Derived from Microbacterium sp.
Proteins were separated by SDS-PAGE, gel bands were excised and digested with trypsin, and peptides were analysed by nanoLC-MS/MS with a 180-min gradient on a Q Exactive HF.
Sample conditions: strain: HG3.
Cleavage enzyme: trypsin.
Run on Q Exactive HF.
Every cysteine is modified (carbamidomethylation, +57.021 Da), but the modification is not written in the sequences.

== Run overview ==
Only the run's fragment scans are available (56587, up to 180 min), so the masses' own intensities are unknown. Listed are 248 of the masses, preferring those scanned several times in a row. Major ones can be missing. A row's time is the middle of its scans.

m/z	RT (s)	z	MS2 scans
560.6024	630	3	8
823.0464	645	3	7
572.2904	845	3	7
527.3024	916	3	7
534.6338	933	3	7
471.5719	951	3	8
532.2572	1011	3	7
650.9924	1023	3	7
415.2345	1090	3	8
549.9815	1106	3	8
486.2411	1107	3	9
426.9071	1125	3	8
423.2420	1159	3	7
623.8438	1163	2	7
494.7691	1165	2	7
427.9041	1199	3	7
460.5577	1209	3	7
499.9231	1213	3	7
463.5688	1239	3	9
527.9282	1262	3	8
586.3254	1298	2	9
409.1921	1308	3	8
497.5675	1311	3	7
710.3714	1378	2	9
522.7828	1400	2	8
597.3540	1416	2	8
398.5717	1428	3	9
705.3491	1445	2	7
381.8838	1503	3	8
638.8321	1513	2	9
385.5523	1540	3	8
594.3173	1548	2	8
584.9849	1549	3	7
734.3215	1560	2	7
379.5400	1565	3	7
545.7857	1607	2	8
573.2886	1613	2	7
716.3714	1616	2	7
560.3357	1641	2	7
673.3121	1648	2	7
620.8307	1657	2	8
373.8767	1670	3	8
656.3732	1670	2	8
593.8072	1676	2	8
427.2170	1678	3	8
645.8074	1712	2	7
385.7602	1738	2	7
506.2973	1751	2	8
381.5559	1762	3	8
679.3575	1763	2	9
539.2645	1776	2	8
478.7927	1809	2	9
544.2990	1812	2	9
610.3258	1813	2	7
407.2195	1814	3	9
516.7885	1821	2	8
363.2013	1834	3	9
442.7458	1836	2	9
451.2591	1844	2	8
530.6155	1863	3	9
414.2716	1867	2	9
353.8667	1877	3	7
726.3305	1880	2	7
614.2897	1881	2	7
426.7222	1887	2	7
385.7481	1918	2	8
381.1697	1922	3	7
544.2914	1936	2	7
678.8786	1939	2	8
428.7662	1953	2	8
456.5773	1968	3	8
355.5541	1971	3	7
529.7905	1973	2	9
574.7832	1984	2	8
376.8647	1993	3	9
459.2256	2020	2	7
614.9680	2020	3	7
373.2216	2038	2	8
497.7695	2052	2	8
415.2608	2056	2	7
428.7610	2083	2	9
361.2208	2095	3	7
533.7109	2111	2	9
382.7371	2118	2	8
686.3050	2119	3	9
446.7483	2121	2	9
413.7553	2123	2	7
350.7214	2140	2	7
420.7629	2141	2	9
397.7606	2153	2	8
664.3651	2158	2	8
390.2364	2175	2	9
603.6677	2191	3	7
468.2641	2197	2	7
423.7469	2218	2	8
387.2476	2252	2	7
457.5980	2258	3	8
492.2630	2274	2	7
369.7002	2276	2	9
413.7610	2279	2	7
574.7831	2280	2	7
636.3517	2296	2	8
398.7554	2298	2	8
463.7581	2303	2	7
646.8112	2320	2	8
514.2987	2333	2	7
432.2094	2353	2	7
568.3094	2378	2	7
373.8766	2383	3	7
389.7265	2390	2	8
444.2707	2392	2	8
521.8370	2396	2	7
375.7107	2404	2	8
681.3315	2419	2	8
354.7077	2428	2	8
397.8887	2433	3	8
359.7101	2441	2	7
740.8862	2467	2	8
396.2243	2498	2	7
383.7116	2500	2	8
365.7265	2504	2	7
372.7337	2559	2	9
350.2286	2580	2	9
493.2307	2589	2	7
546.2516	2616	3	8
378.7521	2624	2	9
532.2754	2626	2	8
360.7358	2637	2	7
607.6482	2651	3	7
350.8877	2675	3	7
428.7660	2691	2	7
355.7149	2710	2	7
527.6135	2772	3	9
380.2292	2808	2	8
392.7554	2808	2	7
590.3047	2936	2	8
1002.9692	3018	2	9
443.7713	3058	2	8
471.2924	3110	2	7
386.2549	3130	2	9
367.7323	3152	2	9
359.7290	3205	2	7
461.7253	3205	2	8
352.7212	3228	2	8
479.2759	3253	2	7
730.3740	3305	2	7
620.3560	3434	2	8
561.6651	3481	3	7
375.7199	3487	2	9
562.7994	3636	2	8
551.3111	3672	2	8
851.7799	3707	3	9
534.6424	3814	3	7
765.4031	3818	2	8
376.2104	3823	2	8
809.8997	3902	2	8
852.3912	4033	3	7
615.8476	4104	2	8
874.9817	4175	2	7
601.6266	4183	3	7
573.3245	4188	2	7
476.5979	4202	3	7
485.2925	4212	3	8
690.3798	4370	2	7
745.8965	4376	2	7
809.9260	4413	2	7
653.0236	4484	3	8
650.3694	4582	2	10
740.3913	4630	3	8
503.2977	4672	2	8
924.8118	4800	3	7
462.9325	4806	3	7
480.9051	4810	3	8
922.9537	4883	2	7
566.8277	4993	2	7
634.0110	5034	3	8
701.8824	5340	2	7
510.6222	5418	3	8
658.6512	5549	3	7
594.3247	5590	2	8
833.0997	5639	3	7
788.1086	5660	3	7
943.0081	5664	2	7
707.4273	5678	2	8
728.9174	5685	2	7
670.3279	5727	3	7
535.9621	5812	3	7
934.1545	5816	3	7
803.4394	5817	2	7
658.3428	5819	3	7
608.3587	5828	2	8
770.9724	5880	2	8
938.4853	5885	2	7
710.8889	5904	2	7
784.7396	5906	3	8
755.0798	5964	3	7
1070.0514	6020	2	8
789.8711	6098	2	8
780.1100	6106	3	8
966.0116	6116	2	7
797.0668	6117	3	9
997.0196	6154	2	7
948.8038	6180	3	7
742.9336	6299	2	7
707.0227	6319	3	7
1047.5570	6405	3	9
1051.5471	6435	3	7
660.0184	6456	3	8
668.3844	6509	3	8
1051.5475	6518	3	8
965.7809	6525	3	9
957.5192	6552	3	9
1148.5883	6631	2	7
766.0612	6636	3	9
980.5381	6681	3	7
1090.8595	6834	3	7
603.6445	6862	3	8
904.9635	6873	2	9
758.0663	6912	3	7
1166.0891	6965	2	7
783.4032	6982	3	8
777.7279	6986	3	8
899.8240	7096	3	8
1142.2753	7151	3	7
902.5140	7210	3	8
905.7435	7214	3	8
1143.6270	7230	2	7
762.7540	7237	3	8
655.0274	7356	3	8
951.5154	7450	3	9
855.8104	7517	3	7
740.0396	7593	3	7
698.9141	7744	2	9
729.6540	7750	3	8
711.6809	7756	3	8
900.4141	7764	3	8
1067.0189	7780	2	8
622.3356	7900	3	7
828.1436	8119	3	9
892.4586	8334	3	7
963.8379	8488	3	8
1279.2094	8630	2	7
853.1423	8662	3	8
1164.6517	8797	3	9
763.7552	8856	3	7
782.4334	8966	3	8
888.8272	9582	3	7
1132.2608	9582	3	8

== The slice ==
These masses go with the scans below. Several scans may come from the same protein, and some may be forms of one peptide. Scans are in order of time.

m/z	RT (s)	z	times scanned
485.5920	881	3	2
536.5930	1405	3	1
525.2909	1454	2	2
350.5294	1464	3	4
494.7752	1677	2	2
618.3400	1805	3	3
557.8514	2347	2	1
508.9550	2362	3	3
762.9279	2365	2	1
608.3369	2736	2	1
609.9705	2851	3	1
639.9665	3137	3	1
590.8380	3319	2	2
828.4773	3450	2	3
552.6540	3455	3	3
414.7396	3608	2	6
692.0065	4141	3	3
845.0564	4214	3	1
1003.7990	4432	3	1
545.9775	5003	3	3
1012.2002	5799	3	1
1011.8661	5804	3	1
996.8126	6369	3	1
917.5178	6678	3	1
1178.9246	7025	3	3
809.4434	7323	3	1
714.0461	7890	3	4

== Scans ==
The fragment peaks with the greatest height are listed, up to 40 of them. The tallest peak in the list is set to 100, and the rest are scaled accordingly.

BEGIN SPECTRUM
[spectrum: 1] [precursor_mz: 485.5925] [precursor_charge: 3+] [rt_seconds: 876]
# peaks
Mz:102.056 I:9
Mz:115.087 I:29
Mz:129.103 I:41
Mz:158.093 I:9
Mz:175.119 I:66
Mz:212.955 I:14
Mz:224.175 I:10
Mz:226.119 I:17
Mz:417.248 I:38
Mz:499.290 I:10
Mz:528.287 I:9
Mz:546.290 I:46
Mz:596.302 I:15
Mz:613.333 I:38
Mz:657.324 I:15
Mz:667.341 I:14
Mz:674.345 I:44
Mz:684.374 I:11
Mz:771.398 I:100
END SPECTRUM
Peak labels: y6 = 771.398; y1 = 175.119; y4 = 546.290; y5 = 674.345; y3 = 417.248; b5 = 613.333; internal-PQ = 226.119; y5-NH3 = 657.324; b5-NH3 = 596.302; b6-NH3 = 667.341; b6 = 684.374; b4 = 499.290; b2-H2O = 224.175; y4-H2O = 528.287; y1-NH3 = 158.093; imm E = 102.056
ID: KLEQNAPQELER (near certain)

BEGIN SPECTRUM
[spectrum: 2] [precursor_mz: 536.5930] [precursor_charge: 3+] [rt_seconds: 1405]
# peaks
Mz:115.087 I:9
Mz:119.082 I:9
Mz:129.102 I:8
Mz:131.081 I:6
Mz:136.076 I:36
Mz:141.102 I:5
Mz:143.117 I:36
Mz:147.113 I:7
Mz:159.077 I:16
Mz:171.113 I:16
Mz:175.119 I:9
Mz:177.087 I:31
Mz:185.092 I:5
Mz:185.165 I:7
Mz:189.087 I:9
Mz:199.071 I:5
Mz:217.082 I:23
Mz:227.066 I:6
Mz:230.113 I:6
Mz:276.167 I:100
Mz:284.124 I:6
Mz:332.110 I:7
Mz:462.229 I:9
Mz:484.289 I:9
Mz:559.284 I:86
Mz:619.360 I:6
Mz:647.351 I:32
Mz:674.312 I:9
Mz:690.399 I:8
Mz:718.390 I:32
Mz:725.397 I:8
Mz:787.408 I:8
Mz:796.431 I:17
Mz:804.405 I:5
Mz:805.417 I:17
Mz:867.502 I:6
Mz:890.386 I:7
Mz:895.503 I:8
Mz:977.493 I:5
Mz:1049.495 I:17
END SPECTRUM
Peak labels: y2 = 276.167; y5 = 559.284; imm Y = 136.076; b5 = 647.351; b6 = 718.390; internal-SE = 217.082; b9 = 1049.495; b7 = 805.417; internal-AS = 159.077; b4 = 484.289; y1 = 175.119; y4 = 462.229; internal-SE-CO = 189.087; y6 = 674.312; a6 = 690.399; b7-H2O = 787.408; internal-SED = 332.110; y8 = 890.386; internal-DPA = 284.124; internal-AS-CO = 131.081; a5 = 619.360; internal-SE-H2O = 199.071
ID: VRDLYASEDPADTR (near certain)

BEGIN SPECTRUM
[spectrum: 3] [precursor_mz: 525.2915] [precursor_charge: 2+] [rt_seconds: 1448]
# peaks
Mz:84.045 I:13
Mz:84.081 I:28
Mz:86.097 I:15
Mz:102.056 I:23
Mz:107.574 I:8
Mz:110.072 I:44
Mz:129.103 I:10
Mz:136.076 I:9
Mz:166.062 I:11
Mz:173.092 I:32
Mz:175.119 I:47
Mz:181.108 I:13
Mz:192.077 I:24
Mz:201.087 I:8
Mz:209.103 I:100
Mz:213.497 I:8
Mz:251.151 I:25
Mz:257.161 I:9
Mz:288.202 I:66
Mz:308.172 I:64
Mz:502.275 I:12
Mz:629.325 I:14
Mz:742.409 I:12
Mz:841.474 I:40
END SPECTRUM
Peak labels: b2 = 209.103; y2 = 288.202; b3 = 308.172; y1 = 175.119; imm H = 110.072; y7 = 841.474; imm E = 102.056; imm L/I = 86.097; y5 = 629.325; a2 = 181.108; imm E-H2O = 84.045; y6 = 742.409
ID: AHVLPEDIR (near certain)

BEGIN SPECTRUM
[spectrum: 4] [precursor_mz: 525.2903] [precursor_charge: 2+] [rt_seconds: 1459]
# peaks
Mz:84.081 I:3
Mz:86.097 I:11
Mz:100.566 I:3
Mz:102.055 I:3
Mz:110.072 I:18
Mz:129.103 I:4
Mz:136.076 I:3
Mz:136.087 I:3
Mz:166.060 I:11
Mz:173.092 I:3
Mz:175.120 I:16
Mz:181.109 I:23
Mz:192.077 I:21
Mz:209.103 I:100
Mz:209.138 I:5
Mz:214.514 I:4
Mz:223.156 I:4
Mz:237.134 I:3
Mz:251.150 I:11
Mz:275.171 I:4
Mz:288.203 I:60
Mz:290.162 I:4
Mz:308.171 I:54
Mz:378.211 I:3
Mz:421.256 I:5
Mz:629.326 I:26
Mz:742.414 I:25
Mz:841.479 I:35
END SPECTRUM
The same precursor as scan 3 and at about the same time. Shared peaks include that scan's b2, b3, y1, y2, y5, y6 and y7.
Peak labels: b2 = 209.103; y2 = 288.203; b3 = 308.171; y7 = 841.479; y5 = 629.326; y6 = 742.414; a2 = 181.109; imm H = 110.072; y1 = 175.120; imm L/I = 86.097; internal-HV-CO = 209.138; b4 = 421.256; b3-H2O = 290.162; internal-HV = 237.134; imm E = 102.055
ID: AHVLPEDIR (near certain)

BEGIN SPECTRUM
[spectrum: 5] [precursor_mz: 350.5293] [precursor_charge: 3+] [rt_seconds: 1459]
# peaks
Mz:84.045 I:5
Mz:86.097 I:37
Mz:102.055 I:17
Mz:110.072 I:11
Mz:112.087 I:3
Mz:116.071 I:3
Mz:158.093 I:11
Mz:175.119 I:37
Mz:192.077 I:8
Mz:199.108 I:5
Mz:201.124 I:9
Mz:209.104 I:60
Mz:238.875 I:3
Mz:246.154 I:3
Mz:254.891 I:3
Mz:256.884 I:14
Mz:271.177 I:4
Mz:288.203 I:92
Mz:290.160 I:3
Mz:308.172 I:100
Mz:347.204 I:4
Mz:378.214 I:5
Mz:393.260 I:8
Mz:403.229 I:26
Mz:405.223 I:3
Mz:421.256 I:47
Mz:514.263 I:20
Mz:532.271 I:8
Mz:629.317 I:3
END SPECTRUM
The same neutral mass as scan 4, in a different charge state and at about the same time. Recurring here: scan 4's b2, b3, b4, y1 and y2.
Peak labels: b3 = 308.172; y2 = 288.203; b2 = 209.104; b4 = 421.256; imm L/I = 86.097; y1 = 175.119; y3 = 403.229; y4-H2O = 514.263; imm E = 102.055; imm H = 110.072; y1-NH3 = 158.093; a4 = 393.260; y4 = 532.271; imm E-H2O = 84.045; y2-NH3 = 271.177; imm R-NH3 = 112.087; b3-H2O = 290.160
ID: AHVLPEDIR (near certain)

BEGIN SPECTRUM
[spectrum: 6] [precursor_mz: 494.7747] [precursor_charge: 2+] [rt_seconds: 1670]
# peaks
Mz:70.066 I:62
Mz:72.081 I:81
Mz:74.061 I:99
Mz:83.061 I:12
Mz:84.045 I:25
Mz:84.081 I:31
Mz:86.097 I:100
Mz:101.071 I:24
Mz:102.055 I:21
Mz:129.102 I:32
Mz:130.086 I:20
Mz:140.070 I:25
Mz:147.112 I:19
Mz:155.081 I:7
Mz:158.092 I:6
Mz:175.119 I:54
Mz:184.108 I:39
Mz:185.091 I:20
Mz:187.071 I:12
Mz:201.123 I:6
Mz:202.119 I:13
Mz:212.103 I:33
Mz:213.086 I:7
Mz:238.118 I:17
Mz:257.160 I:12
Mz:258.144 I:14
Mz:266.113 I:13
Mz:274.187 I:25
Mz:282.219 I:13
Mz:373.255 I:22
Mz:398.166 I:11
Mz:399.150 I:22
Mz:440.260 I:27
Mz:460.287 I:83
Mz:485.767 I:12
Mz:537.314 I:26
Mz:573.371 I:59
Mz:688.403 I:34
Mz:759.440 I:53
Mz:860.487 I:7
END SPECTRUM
Peak labels: imm L/I = 86.097; imm T = 74.061; y4 = 460.287; imm V = 72.081; y5 = 573.371; y1 = 175.119; y7 = 759.440; y6 = 688.403; b2-H2O = 212.103; imm Q-NH3 = 84.045; y2 = 274.187; a1 = 101.071; y3 = 373.255; b4-NH3 = 399.150; a2 = 202.119; internal-AD = 187.071; y2-NH3 = 257.160; p-H2O²⁺ = 485.767; b4-H2O = 398.166; b2-NH3 = 213.086; y8 = 860.487; y1-NH3 = 158.092; internal-LS = 201.123
ID: QTADLSVVR (near certain)

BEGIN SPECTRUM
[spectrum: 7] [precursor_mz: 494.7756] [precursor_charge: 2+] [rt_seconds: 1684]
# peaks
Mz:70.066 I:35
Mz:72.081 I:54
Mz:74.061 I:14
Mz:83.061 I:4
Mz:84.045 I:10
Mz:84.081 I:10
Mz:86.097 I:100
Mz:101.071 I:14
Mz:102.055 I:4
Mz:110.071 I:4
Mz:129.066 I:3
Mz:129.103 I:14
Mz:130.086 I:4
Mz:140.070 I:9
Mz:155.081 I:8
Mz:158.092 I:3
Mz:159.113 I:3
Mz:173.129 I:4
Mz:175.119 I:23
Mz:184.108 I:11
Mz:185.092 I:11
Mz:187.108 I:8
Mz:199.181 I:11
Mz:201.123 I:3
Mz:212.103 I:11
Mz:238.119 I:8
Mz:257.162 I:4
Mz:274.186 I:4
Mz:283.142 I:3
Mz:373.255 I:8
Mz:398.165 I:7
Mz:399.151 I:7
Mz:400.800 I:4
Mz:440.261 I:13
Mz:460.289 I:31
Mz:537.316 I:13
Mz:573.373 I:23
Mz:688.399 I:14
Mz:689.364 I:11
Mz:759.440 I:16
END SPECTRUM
Same precursor as scan 6 and at about the same time. The peaks in common include scan 6's y1, y2, y3, y4, y5, y6 and y7.
Peak labels: imm L/I = 86.097; imm V = 72.081; y4 = 460.289; y1 = 175.119; y5 = 573.373; y7 = 759.440; imm T = 74.061; a1 = 101.071; y6 = 688.399; b2-H2O = 212.103; imm Q-NH3 = 84.045; internal-SV = 187.108; y3 = 373.255; b4-NH3 = 399.151; b4-H2O = 398.165; y2 = 274.186; internal-LS-CO = 173.129; y2-NH3 = 257.162; internal-LS = 201.123; b3-H2O = 283.142; internal-SV-CO = 159.113; y1-NH3 = 158.092
ID: QTADLSVVR (near certain)

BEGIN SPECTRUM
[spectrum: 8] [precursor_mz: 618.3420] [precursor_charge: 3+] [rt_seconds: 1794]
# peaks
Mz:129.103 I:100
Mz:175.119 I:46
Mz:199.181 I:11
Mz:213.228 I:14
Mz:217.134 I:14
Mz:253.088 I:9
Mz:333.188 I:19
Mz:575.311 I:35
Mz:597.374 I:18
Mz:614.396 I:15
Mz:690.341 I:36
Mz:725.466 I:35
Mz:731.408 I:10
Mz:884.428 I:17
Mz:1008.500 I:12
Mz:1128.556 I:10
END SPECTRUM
Peak labels: y1 = 175.119; y6 = 690.341; b6 = 725.466; y5 = 575.311; y3 = 333.188; b5 = 597.374; y8 = 884.428; y10 = 1128.556
ID: RVVIEKPFGHDLESAR (very likely)

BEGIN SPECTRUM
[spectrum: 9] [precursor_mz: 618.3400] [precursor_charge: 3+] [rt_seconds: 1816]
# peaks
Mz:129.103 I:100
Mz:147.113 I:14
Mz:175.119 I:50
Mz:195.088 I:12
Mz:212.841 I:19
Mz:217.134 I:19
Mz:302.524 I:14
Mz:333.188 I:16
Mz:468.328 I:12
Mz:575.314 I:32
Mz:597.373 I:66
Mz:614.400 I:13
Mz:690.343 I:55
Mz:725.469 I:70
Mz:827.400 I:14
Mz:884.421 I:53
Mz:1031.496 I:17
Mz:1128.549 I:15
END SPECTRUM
The same precursor as scan 8 and at about the same time. Shared peaks include that scan's b5, b6, y1, y3, y5, y6, y8 and y10.
Peak labels: b6 = 725.469; b5 = 597.373; y6 = 690.343; y8 = 884.421; y1 = 175.119; y5 = 575.314; y9 = 1031.496; y3 = 333.188; y10 = 1128.549; y7 = 827.400; internal-GH = 195.088; b4 = 468.328
ID: RVVIEKPFGHDLESAR (near certain)

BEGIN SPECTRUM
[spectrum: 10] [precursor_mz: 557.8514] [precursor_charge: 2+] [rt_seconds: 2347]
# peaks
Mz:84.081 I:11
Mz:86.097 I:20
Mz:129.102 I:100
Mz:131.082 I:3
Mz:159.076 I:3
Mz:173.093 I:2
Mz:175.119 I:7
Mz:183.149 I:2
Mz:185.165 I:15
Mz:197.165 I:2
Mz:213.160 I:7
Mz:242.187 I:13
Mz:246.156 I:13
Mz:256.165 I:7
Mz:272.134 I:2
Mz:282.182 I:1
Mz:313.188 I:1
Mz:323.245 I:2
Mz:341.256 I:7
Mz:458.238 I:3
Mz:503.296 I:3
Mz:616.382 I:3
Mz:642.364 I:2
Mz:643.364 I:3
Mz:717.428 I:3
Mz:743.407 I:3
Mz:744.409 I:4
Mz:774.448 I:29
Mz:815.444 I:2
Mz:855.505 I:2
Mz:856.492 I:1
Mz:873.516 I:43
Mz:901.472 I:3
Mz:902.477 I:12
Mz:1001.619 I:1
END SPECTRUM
Peak labels: y8 = 873.516; y7 = 774.448; imm L/I = 86.097; b2 = 242.187; imm K-NH3 = 84.081; b3 = 341.256; y1 = 175.119; y6 = 717.428; y5 = 616.382; internal-GT-CO = 131.082; y4 = 503.296; internal-GT = 159.076; y8-H2O = 855.505; b3-H2O = 323.245; y2-NH3 = 272.134; y9 = 1001.619; y8-NH3 = 856.492
ID: IKVGTLTLNR (near certain)
Probably co-isolated: VLSATALPDAR (2+, m/z 557.32): b2 = 213.160; y2 = 246.156; y4 = 458.238; y6 = 642.364; y7 = 743.407; y9 = 901.472

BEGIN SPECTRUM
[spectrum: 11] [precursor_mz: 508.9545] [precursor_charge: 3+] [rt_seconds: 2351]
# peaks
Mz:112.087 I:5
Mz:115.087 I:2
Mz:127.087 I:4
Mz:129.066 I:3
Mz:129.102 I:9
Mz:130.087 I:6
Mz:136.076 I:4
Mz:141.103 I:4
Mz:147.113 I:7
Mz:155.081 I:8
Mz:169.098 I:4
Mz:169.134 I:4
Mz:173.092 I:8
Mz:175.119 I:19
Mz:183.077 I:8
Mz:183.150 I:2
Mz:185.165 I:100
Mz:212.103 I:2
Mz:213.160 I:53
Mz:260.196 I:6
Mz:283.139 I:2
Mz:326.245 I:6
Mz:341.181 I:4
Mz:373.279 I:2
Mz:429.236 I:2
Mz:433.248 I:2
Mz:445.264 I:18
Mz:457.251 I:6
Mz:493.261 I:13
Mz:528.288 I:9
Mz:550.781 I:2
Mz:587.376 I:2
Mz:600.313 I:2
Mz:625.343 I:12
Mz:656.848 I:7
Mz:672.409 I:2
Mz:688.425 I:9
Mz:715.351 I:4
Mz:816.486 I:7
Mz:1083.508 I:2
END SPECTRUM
Peak labels: a2 = 185.165; b2 = 213.160; y1 = 175.119; y4 = 445.264; y10²⁺ = 493.261; internal-TA = 173.092; internal-GP = 155.081; y13²⁺ = 656.848; b3 = 326.245; imm R-NH3 = 112.087; y7-NH3 = 715.351; internal-GP-CO = 127.087; y12²⁺ = 600.313; y11-NH3 = 1083.508; y11²⁺ = 550.781
ID: IVLVDGPVTADGGRR (very likely)

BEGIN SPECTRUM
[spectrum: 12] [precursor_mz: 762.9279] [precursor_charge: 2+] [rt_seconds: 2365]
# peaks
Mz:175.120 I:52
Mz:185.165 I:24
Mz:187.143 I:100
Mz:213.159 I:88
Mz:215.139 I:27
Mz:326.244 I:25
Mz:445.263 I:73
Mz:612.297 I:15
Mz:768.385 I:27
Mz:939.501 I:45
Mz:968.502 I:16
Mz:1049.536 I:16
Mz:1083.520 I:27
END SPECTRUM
Same neutral mass as scan 11, at another charge and at about the same time. The peaks in common include scan 11's b2, b3, y1 and y4.
Peak labels: b2 = 213.159; y4 = 445.263; y1 = 175.120; y11-NH3 = 1083.520; b3 = 326.244; a2 = 185.165; y10-NH3 = 968.502
ID: IVLVDGPVTADGGRR (very likely)

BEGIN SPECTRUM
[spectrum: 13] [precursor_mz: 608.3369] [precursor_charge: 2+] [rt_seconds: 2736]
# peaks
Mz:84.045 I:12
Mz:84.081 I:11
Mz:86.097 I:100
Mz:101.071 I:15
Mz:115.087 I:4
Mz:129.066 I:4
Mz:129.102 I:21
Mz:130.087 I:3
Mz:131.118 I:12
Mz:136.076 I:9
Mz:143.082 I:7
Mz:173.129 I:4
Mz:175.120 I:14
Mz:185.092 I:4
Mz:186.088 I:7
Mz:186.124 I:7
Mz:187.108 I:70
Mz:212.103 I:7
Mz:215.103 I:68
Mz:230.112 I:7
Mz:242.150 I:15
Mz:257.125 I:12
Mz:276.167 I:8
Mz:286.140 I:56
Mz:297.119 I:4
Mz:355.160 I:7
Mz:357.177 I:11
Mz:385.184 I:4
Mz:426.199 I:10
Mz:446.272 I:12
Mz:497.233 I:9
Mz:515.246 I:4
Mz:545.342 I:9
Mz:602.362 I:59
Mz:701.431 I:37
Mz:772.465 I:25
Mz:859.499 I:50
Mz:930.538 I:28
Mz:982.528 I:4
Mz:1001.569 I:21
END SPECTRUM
Peak labels: a2 = 187.108; b2 = 215.103; y6 = 602.362; b3 = 286.140; y9 = 859.499; y7 = 701.431; y10 = 930.538; y8 = 772.465; y11 = 1001.569; internal-VAA = 242.150; y1 = 175.120; y4 = 446.272; b4 = 357.177; b5-H2O = 426.199; b6-H2O = 497.233; y5 = 545.342; y2 = 276.167; internal-AA = 143.082; internal-AAS-H2O = 212.103; internal-AAS = 230.112; b6 = 515.246; internal-AA-CO = 115.087
ID: DVAASAVGVAVTR (near certain)

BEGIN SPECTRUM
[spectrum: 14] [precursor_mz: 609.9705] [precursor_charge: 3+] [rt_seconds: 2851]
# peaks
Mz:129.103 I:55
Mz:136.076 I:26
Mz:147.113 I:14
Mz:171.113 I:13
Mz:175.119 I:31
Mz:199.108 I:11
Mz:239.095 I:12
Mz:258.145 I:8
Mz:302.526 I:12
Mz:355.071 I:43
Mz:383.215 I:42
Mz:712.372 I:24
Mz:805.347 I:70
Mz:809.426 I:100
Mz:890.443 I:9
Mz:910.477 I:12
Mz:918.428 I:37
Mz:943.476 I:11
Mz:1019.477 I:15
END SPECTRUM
Peak labels: y7 = 809.426; b7 = 805.347; y3 = 383.215; b8 = 918.428; y1 = 175.119; y6 = 712.372; b9 = 1019.477; internal-TP-CO = 171.113; y8 = 910.477; internal-TP = 199.108
ID: DGDRDVFITPTLDHAR (very likely)

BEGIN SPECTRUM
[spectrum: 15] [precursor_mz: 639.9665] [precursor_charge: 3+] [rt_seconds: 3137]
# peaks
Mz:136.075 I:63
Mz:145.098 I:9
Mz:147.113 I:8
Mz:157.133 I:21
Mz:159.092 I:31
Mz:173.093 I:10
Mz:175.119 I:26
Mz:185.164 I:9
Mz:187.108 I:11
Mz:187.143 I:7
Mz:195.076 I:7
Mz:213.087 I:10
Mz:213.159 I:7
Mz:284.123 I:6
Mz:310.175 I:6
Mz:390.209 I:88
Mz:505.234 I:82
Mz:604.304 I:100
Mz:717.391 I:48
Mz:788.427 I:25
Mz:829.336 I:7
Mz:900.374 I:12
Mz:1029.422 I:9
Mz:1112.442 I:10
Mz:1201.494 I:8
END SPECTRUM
Peak labels: y6 = 604.304; y4 = 390.209; y5 = 505.234; imm Y = 136.075; y7 = 717.391; y1 = 175.119; y8 = 788.427; b8 = 900.374; internal-TA = 173.093; b10-H2O = 1112.442; internal-IV-CO = 185.164; b9 = 1029.422; internal-TA-CO = 145.098; b11 = 1201.494; b7 = 829.336; internal-IV = 213.159
ID: DGYKYSDAETAIVDGASR (near certain)

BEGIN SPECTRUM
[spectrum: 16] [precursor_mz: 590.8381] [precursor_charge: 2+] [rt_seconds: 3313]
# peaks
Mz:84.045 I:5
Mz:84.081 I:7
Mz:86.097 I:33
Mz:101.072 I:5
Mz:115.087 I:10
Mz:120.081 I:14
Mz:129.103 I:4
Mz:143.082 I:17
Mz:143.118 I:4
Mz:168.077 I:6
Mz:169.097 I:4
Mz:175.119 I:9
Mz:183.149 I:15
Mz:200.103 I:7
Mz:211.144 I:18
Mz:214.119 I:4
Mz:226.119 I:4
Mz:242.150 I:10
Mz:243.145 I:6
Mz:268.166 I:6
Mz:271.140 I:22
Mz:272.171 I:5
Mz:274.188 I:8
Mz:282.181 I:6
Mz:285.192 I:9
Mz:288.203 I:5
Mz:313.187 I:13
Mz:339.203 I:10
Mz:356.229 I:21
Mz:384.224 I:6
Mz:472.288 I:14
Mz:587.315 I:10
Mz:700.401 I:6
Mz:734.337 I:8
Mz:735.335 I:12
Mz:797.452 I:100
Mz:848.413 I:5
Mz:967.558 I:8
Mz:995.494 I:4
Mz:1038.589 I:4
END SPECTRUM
Peak labels: y7 = 797.452; imm L/I = 86.097; b4 = 271.140; a5 = 356.229; internal-LP = 211.144; b2 = 143.082; internal-LP-CO = 183.149; y4 = 472.288; internal-AAGL = 313.187; internal-AGLP = 339.203; y5 = 587.315; a2 = 115.087; internal-AGL = 242.150; y1 = 175.119; y9 = 967.558; internal-AAG = 200.103; internal-GLP = 268.166; a4 = 243.145; y6 = 700.401; b5 = 384.224; y2 = 272.171; y10 = 1038.589; b3 = 214.119
ID: AAAGLPLDVTPR (near certain)

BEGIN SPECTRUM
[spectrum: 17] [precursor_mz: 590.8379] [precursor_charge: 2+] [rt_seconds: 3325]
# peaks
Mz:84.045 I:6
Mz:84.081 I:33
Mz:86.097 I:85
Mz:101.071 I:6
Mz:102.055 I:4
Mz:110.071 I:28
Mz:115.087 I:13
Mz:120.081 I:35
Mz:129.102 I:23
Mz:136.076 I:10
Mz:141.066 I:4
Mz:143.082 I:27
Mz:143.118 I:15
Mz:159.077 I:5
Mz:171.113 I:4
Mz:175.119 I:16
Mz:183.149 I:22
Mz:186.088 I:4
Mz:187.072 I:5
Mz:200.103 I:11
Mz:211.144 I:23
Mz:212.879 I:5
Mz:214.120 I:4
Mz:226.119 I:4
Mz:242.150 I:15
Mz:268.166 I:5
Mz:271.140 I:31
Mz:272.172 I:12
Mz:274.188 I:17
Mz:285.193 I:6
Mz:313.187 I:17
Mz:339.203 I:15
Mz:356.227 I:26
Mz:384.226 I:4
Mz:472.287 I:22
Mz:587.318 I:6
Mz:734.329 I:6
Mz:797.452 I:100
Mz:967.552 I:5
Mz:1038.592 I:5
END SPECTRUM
The same precursor as scan 16 and at about the same time. Shared peaks include that scan's b5, y1, y2, y4, y5, y7, y9 and y10.
Peak labels: y7 = 797.452; imm L/I = 86.097; b4 = 271.140; b2 = 143.082; a5 = 356.227; internal-LP = 211.144; internal-LP-CO = 183.149; y4 = 472.287; internal-AAGL = 313.187; y1 = 175.119; internal-GL-CO = 143.118; internal-AGLP = 339.203; internal-AGL = 242.150; a2 = 115.087; y2 = 272.172; internal-AAG = 200.103; y5 = 587.318; internal-GLP = 268.166; y10 = 1038.592; y9 = 967.552; b5 = 384.226; internal-GL = 171.113; b3 = 214.120
ID: AAAGLPLDVTPR (near certain)

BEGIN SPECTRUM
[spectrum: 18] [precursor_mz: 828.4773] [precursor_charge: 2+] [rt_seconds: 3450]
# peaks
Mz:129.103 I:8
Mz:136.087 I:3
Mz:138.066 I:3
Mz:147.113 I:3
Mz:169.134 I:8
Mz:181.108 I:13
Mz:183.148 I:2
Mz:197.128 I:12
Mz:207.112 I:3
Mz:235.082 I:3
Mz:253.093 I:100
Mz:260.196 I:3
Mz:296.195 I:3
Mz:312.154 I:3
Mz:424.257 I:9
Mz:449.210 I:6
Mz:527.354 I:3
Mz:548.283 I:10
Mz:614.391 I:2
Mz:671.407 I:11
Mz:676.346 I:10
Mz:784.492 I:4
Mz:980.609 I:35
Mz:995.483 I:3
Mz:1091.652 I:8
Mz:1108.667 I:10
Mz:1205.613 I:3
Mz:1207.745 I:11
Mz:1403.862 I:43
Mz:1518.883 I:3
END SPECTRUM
Peak labels: b2 = 253.093; y14 = 1403.862; y10 = 980.609; internal-PV = 197.128; y7 = 671.407; y12 = 1207.745; b5 = 548.283; b6 = 676.346; y11 = 1108.667; internal-PVVQ = 424.257; y11-NH3 = 1091.652; internal-PV-CO = 169.134; y1-H2O = 129.103; b4 = 449.210; y8 = 784.492; internal-PVV = 296.195; y1 = 147.113; y15 = 1518.883; b2-H2O = 235.082; y5 = 527.354; internal-DPV = 312.154; y2 = 260.196; y6 = 614.391
ID: HDPVVQPVLGSGPILK (near certain)

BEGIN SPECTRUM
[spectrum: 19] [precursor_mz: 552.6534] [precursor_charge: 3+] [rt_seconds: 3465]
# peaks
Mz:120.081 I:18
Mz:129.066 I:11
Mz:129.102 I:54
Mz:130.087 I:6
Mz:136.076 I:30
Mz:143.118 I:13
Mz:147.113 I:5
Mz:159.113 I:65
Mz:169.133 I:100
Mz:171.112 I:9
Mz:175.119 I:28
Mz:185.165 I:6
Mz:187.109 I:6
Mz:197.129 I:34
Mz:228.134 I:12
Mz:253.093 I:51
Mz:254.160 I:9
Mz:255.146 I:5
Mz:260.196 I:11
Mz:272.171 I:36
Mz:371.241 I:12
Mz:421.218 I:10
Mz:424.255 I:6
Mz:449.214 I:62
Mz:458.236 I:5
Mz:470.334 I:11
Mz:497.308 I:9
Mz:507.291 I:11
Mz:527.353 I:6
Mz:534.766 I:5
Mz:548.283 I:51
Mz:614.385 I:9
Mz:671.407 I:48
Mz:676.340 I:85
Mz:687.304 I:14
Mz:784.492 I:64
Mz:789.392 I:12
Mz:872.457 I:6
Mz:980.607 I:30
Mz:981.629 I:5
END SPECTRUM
The same neutral mass as scan 18, in a different charge state and at about the same time. Recurring here: that scan's b6, y1, y2, y5, y6, y7, y8 and y10.
Peak labels: internal-PV-CO = 169.133; b6 = 676.340; y8 = 784.492; b4 = 449.214; y1-H2O = 129.102; b2 = 253.093; b5 = 548.283; y7 = 671.407; internal-PV = 197.129; y10 = 980.607; internal-LG-CO = 143.118; internal-VQ = 228.134; y4 = 470.334; y2 = 260.196; a4 = 421.218; internal-LG = 171.112; y6 = 614.385; y1-NH3 = 130.087; y5 = 527.353; internal-PVVQ = 424.255; b8 = 872.457; y1 = 147.113
ID: HDPVVQPVLGSGPILK (near certain)

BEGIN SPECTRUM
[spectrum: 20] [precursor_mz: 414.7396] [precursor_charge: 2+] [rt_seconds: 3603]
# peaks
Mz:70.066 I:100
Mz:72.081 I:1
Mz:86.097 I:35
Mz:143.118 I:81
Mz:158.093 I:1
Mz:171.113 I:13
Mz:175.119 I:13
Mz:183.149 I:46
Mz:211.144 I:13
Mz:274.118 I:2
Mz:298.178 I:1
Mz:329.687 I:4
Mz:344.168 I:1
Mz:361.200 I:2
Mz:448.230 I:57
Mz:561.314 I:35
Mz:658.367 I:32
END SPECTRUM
Peak labels: imm P = 70.066; a2 = 143.118; y3 = 448.230; internal-LP-CO = 183.149; y4 = 561.314; imm L/I = 86.097; y5 = 658.367; internal-LP = 211.144; y1 = 175.119; b2 = 171.113; y5²⁺ = 329.687; internal-SW = 274.118; y2 = 361.200; internal-PLS = 298.178; y2-NH3 = 344.168; y1-NH3 = 158.093
ID: GLPLSWR (near certain)

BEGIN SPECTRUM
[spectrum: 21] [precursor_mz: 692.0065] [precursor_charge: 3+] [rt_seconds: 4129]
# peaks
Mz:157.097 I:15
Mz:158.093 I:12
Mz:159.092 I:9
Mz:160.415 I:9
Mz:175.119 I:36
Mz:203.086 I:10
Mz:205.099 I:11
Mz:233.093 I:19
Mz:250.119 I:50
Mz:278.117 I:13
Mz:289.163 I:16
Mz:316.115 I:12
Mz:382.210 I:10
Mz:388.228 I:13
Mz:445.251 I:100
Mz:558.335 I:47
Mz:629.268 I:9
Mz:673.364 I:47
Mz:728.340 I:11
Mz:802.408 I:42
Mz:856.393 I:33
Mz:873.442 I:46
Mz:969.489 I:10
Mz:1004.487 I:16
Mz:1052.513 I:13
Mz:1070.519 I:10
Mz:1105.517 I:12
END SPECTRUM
Peak labels: y5 = 445.251; a2 = 250.119; y7 = 673.364; y6 = 558.335; y9 = 873.442; y8 = 802.408; y1 = 175.119; b7 = 856.393; y10 = 1004.487; y3 = 289.163; internal-GV = 157.097; b2 = 278.117; y4 = 388.228; b9-H2O = 1052.513; y11 = 1105.517; y1-NH3 = 158.093; internal-AED = 316.115; b6 = 728.340; b8 = 969.489; internal-MA = 203.086; b9 = 1070.519; b5 = 629.268
ID: NYVDHVQITMAEDIGVGGR (near certain)

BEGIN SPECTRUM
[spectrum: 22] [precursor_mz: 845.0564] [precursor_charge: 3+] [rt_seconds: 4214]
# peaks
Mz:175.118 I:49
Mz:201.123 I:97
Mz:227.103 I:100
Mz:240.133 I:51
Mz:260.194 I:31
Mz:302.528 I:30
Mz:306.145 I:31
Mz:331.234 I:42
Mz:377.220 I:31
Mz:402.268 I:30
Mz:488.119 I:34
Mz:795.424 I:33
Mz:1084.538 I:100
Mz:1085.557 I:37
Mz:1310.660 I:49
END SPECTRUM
Peak labels: y10 = 1084.538; internal-PE = 227.103; b2 = 201.123; b3-H2O = 240.133; y12 = 1310.660; y3 = 331.234; y7 = 795.424; internal-TGF = 306.145; y2 = 260.194; y4 = 402.268
ID: VTGFLEEEGM[+15.9949]NPESTTETYAAIK (very likely)

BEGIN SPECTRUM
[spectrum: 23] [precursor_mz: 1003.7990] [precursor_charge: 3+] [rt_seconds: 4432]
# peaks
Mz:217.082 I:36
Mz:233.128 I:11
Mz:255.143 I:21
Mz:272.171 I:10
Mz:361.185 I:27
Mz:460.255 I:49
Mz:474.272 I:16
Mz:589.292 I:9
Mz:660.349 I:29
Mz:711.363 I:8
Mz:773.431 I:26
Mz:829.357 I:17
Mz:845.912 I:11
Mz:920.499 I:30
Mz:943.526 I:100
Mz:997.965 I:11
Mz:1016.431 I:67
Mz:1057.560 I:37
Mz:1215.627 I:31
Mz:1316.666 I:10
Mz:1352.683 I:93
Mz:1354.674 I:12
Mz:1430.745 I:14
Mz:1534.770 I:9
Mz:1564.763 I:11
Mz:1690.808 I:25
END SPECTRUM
Peak labels: y8 = 943.526; y11 = 1352.683; b10 = 1016.431; y4 = 460.255; b2 = 217.082; y2-NH3 = 255.143; b16²⁺ = 829.357; y13 = 1564.763; y2 = 272.171; y5 = 589.292
ID: SESPGTADRDGERSPDFFDQLIETSPR (very likely)

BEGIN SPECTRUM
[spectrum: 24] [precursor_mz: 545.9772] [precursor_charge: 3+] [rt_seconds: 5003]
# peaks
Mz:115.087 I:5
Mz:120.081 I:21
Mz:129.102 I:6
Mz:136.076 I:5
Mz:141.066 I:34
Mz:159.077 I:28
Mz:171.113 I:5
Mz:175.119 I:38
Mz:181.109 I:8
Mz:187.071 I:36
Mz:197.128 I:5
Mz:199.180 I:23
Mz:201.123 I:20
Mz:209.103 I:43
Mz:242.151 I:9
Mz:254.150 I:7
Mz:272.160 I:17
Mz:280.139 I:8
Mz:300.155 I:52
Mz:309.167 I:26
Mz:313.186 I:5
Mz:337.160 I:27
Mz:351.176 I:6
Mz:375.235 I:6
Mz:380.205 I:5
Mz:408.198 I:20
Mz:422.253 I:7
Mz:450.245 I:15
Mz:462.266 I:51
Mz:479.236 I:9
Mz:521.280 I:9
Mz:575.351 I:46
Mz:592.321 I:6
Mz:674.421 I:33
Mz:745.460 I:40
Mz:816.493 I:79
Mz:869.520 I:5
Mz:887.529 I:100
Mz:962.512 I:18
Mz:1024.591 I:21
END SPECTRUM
Peak labels: y9 = 887.529; y8 = 816.493; b3 = 300.155; y4 = 462.266; y5 = 575.351; internal-AH = 209.103; y7 = 745.460; y1 = 175.119; b2 = 187.071; y6 = 674.421; a2 = 159.077; internal-GAAH = 337.160; y10 = 1024.591; internal-LS = 201.123; b11 = 962.512; a3 = 272.160; internal-LGA = 242.151; internal-AAH = 280.139; internal-AH-CO = 181.109; y3 = 375.235; internal-AAHA = 351.176; y9-H2O = 869.520; internal-LG = 171.113; internal-LGAA = 313.186
ID: ADILGAAHAAAVLSSLR (near certain)

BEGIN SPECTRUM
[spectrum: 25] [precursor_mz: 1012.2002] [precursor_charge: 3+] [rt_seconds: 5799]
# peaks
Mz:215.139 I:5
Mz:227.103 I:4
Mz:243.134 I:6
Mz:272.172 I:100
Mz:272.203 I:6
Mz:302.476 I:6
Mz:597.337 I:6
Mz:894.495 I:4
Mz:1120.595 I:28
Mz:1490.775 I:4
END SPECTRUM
Peak labels: y2 = 272.172; y10 = 1120.595; y5 = 597.337; b2 = 243.134; a2 = 215.139; internal-PE = 227.103; y8 = 894.495
ID: ELTPGAWIHGENALGGPVLPEPTVPLDPR selected as M+2 (toss-up); else ELTPGAWIHGEN[+0.9840]ALGGPVLPEPTVPLDPR selected as M+1 (long shot)

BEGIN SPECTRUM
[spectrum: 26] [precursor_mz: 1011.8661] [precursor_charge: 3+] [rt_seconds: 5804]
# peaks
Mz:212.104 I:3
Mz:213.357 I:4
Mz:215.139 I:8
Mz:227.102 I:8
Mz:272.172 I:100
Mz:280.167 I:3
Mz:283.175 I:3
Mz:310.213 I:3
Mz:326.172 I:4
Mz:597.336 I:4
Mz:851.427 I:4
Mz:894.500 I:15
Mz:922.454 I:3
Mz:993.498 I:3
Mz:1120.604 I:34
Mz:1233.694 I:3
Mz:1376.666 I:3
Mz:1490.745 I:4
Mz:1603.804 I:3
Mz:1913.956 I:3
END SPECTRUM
Peak labels: y2 = 272.172; y10 = 1120.604; y8 = 894.500; internal-PE = 227.102; a2 = 215.139; y5 = 597.336; b3-H2O = 326.172; internal-PVL = 310.213; b16 = 1603.804; b13 = 1376.666; y11 = 1233.694; internal-GGP = 212.104
ID: ELTPGAWIHGENALGGPVLPEPTVPLDPR selected as M+1 (very likely)

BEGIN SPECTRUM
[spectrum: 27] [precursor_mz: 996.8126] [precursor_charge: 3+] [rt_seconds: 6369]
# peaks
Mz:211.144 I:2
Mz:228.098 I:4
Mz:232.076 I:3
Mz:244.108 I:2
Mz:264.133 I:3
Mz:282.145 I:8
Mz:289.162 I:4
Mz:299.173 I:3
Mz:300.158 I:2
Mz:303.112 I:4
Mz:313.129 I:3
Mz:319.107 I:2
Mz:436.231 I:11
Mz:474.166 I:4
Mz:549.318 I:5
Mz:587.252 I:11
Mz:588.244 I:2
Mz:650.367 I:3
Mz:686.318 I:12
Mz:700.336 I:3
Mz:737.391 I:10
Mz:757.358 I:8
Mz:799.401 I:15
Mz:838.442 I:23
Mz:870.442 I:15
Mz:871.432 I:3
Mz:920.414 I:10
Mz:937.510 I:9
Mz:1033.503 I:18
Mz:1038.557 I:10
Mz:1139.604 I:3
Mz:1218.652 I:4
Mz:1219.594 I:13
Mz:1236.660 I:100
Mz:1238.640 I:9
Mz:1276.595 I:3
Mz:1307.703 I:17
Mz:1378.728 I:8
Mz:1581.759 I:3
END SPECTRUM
Peak labels: y11 = 1236.660; y7 = 838.442; b9 = 1033.503; y12 = 1307.703; b8 = 870.442; b7 = 799.401; b10 = 1219.594; internal-PSCELV = 686.318; b5 = 587.252; y3 = 436.231; y6 = 737.391; y9 = 1038.557; y8 = 937.510; internal-PTT-H2O = 282.145; y13 = 1378.728; y4 = 549.318; y2 = 289.162; y11-H2O = 1218.652; internal-CAA = 303.112; internal-PSCE = 474.166; y10 = 1139.604; y5 = 650.367; b6 = 700.336; internal-CA = 232.076; b11 = 1276.595; internal-PTT = 300.158; b2 = 211.144; internal-SCA = 319.107; internal-WG = 244.108
ID: IPSCELVAYWGSSCAAPTTVTSTLFNR (near certain)

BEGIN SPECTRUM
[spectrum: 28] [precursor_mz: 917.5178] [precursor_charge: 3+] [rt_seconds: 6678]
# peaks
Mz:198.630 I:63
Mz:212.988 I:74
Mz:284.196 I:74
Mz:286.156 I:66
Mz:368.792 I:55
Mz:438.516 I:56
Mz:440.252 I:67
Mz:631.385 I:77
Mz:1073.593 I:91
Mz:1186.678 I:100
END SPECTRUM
Peak labels: y10 = 1186.678; y9 = 1073.593; y5 = 631.385; b3 = 284.196
ID: LAVLSSPPVTTADQIALNTVQLETIR (toss-up)

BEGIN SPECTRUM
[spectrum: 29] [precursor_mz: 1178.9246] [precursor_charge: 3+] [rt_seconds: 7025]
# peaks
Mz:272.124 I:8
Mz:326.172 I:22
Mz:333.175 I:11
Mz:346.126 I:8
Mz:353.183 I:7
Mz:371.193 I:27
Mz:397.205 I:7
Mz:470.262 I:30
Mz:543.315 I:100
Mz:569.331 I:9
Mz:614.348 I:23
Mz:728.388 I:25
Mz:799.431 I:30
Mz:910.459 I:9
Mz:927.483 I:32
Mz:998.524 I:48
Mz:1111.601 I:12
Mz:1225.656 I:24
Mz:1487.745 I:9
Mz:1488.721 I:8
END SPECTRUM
Peak labels: y5 = 543.315; y10 = 998.524; b9 = 927.483; b8 = 799.431; b5 = 470.262; b4 = 371.193; y7 = 728.388; y12 = 1225.656; y6 = 614.348; internal-PLD = 326.172; y11 = 1111.601; y3 = 333.175; b6 = 569.331; y14 = 1487.745; b9-NH3 = 910.459; internal-SEE = 346.126; internal-VDG = 272.124; b4-H2O = 353.183
ID: VVDGVVTEQIDYLTASEEVDFNIAQANAPLDAK (very likely)

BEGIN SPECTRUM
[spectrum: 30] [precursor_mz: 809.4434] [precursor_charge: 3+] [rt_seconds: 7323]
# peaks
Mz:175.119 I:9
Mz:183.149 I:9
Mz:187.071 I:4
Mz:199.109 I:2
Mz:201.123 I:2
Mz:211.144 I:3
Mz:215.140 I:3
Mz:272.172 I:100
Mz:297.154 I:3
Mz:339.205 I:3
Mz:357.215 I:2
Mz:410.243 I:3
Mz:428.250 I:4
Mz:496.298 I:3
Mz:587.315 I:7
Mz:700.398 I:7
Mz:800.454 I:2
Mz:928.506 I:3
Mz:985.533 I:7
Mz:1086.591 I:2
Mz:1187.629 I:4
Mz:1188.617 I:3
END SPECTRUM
Peak labels: y2 = 272.172; y1 = 175.119; y9 = 985.533; y5 = 587.315; y6 = 700.398; b5 = 428.250; y11 = 1187.629; internal-AD = 187.071; b5-H2O = 410.243; b4-H2O = 339.205; internal-IT = 215.140; y8 = 928.506; internal-VT = 201.123; b4 = 357.215
ID: AAITALTGALADAVTTGEVISIDPR (very likely)

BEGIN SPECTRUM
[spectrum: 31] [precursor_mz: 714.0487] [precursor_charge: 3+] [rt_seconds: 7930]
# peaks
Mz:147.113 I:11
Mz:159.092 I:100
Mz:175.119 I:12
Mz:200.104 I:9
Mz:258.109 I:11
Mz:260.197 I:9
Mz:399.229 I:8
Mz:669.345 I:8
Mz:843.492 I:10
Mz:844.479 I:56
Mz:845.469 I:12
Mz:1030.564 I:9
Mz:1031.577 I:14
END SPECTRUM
Peak labels: imm W = 159.092; y8 = 844.479; y1 = 147.113; internal-AAD = 258.109; y2 = 260.197; b3 = 200.104; y9 = 1030.564
ID: AAGADIVAIAADAWGEADLVIK (very likely)

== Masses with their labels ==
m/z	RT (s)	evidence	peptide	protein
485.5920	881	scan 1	KLEQNAPQELER	TPM domain-containing protein (A0AAJ5V928)
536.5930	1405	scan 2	VRDLYASEDPADTR	Phosphoribosylaminoimidazolesuccinocarboxamide synthase (A0ACD4B7I9)
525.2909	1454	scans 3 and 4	AHVLPEDIR	-
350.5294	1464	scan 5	AHVLPEDIR	-
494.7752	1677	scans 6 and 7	QTADLSVVR	-
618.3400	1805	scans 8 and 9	RVVIEKPFGHDLESAR	zwf
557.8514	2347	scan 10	IKVGTLTLNR	-
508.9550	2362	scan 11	IVLVDGPVTADGGRR	-
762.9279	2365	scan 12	IVLVDGPVTADGGRR	-
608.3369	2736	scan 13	DVAASAVGVAVTR	-
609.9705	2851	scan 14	DGDRDVFITPTLDHAR	-
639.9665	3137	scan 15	DGYKYSDAETAIVDGASR	-
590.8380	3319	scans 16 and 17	AAAGLPLDVTPR	-
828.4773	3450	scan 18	HDPVVQPVLGSGPILK	M18 family aminopeptidase (A0ACD4B407)
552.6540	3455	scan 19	HDPVVQPVLGSGPILK	M18 family aminopeptidase (A0ACD4B407)
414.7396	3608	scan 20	GLPLSWR	-
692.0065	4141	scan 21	NYVDHVQITMAEDIGVGGR	zwf
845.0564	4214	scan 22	VTGFLEEEGM[+15.9949]NPESTTETYAAIK	zwf
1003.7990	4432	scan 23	SESPGTADRDGERSPDFFDQLIETSPR	-
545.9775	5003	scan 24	ADILGAAHAAAVLSSLR	TetR/AcrR family transcriptional regulator (A0AAJ5SJE1)
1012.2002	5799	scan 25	ELTPGAWIHGENALGGPVLPEPTVPLDPR selected as M+2 (only a guess)	-
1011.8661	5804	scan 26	ELTPGAWIHGENALGGPVLPEPTVPLDPR selected as M+1	-
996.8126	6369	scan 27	IPSCELVAYWGSSCAAPTTVTSTLFNR	-
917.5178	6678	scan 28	LAVLSSPPVTTADQIALNTVQLETIR (uncertain)	metXA, if the peptide is right
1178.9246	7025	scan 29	VVDGVVTEQIDYLTASEEVDFNIAQANAPLDAK	-
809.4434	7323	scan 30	AAITALTGALADAVTTGEVISIDPR	-
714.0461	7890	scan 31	AAGADIVAIAADAWGEADLVIK	-

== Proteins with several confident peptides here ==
- Scans 8, 9, 21 and 22: 3 peptides of Glucose-6-phosphate dehydrogenase (zwf, A0ACD4BAP3, Microbacterium maritypicum). These scans cover residues 172-187, 234-252 and 326-348 of its 516 residues.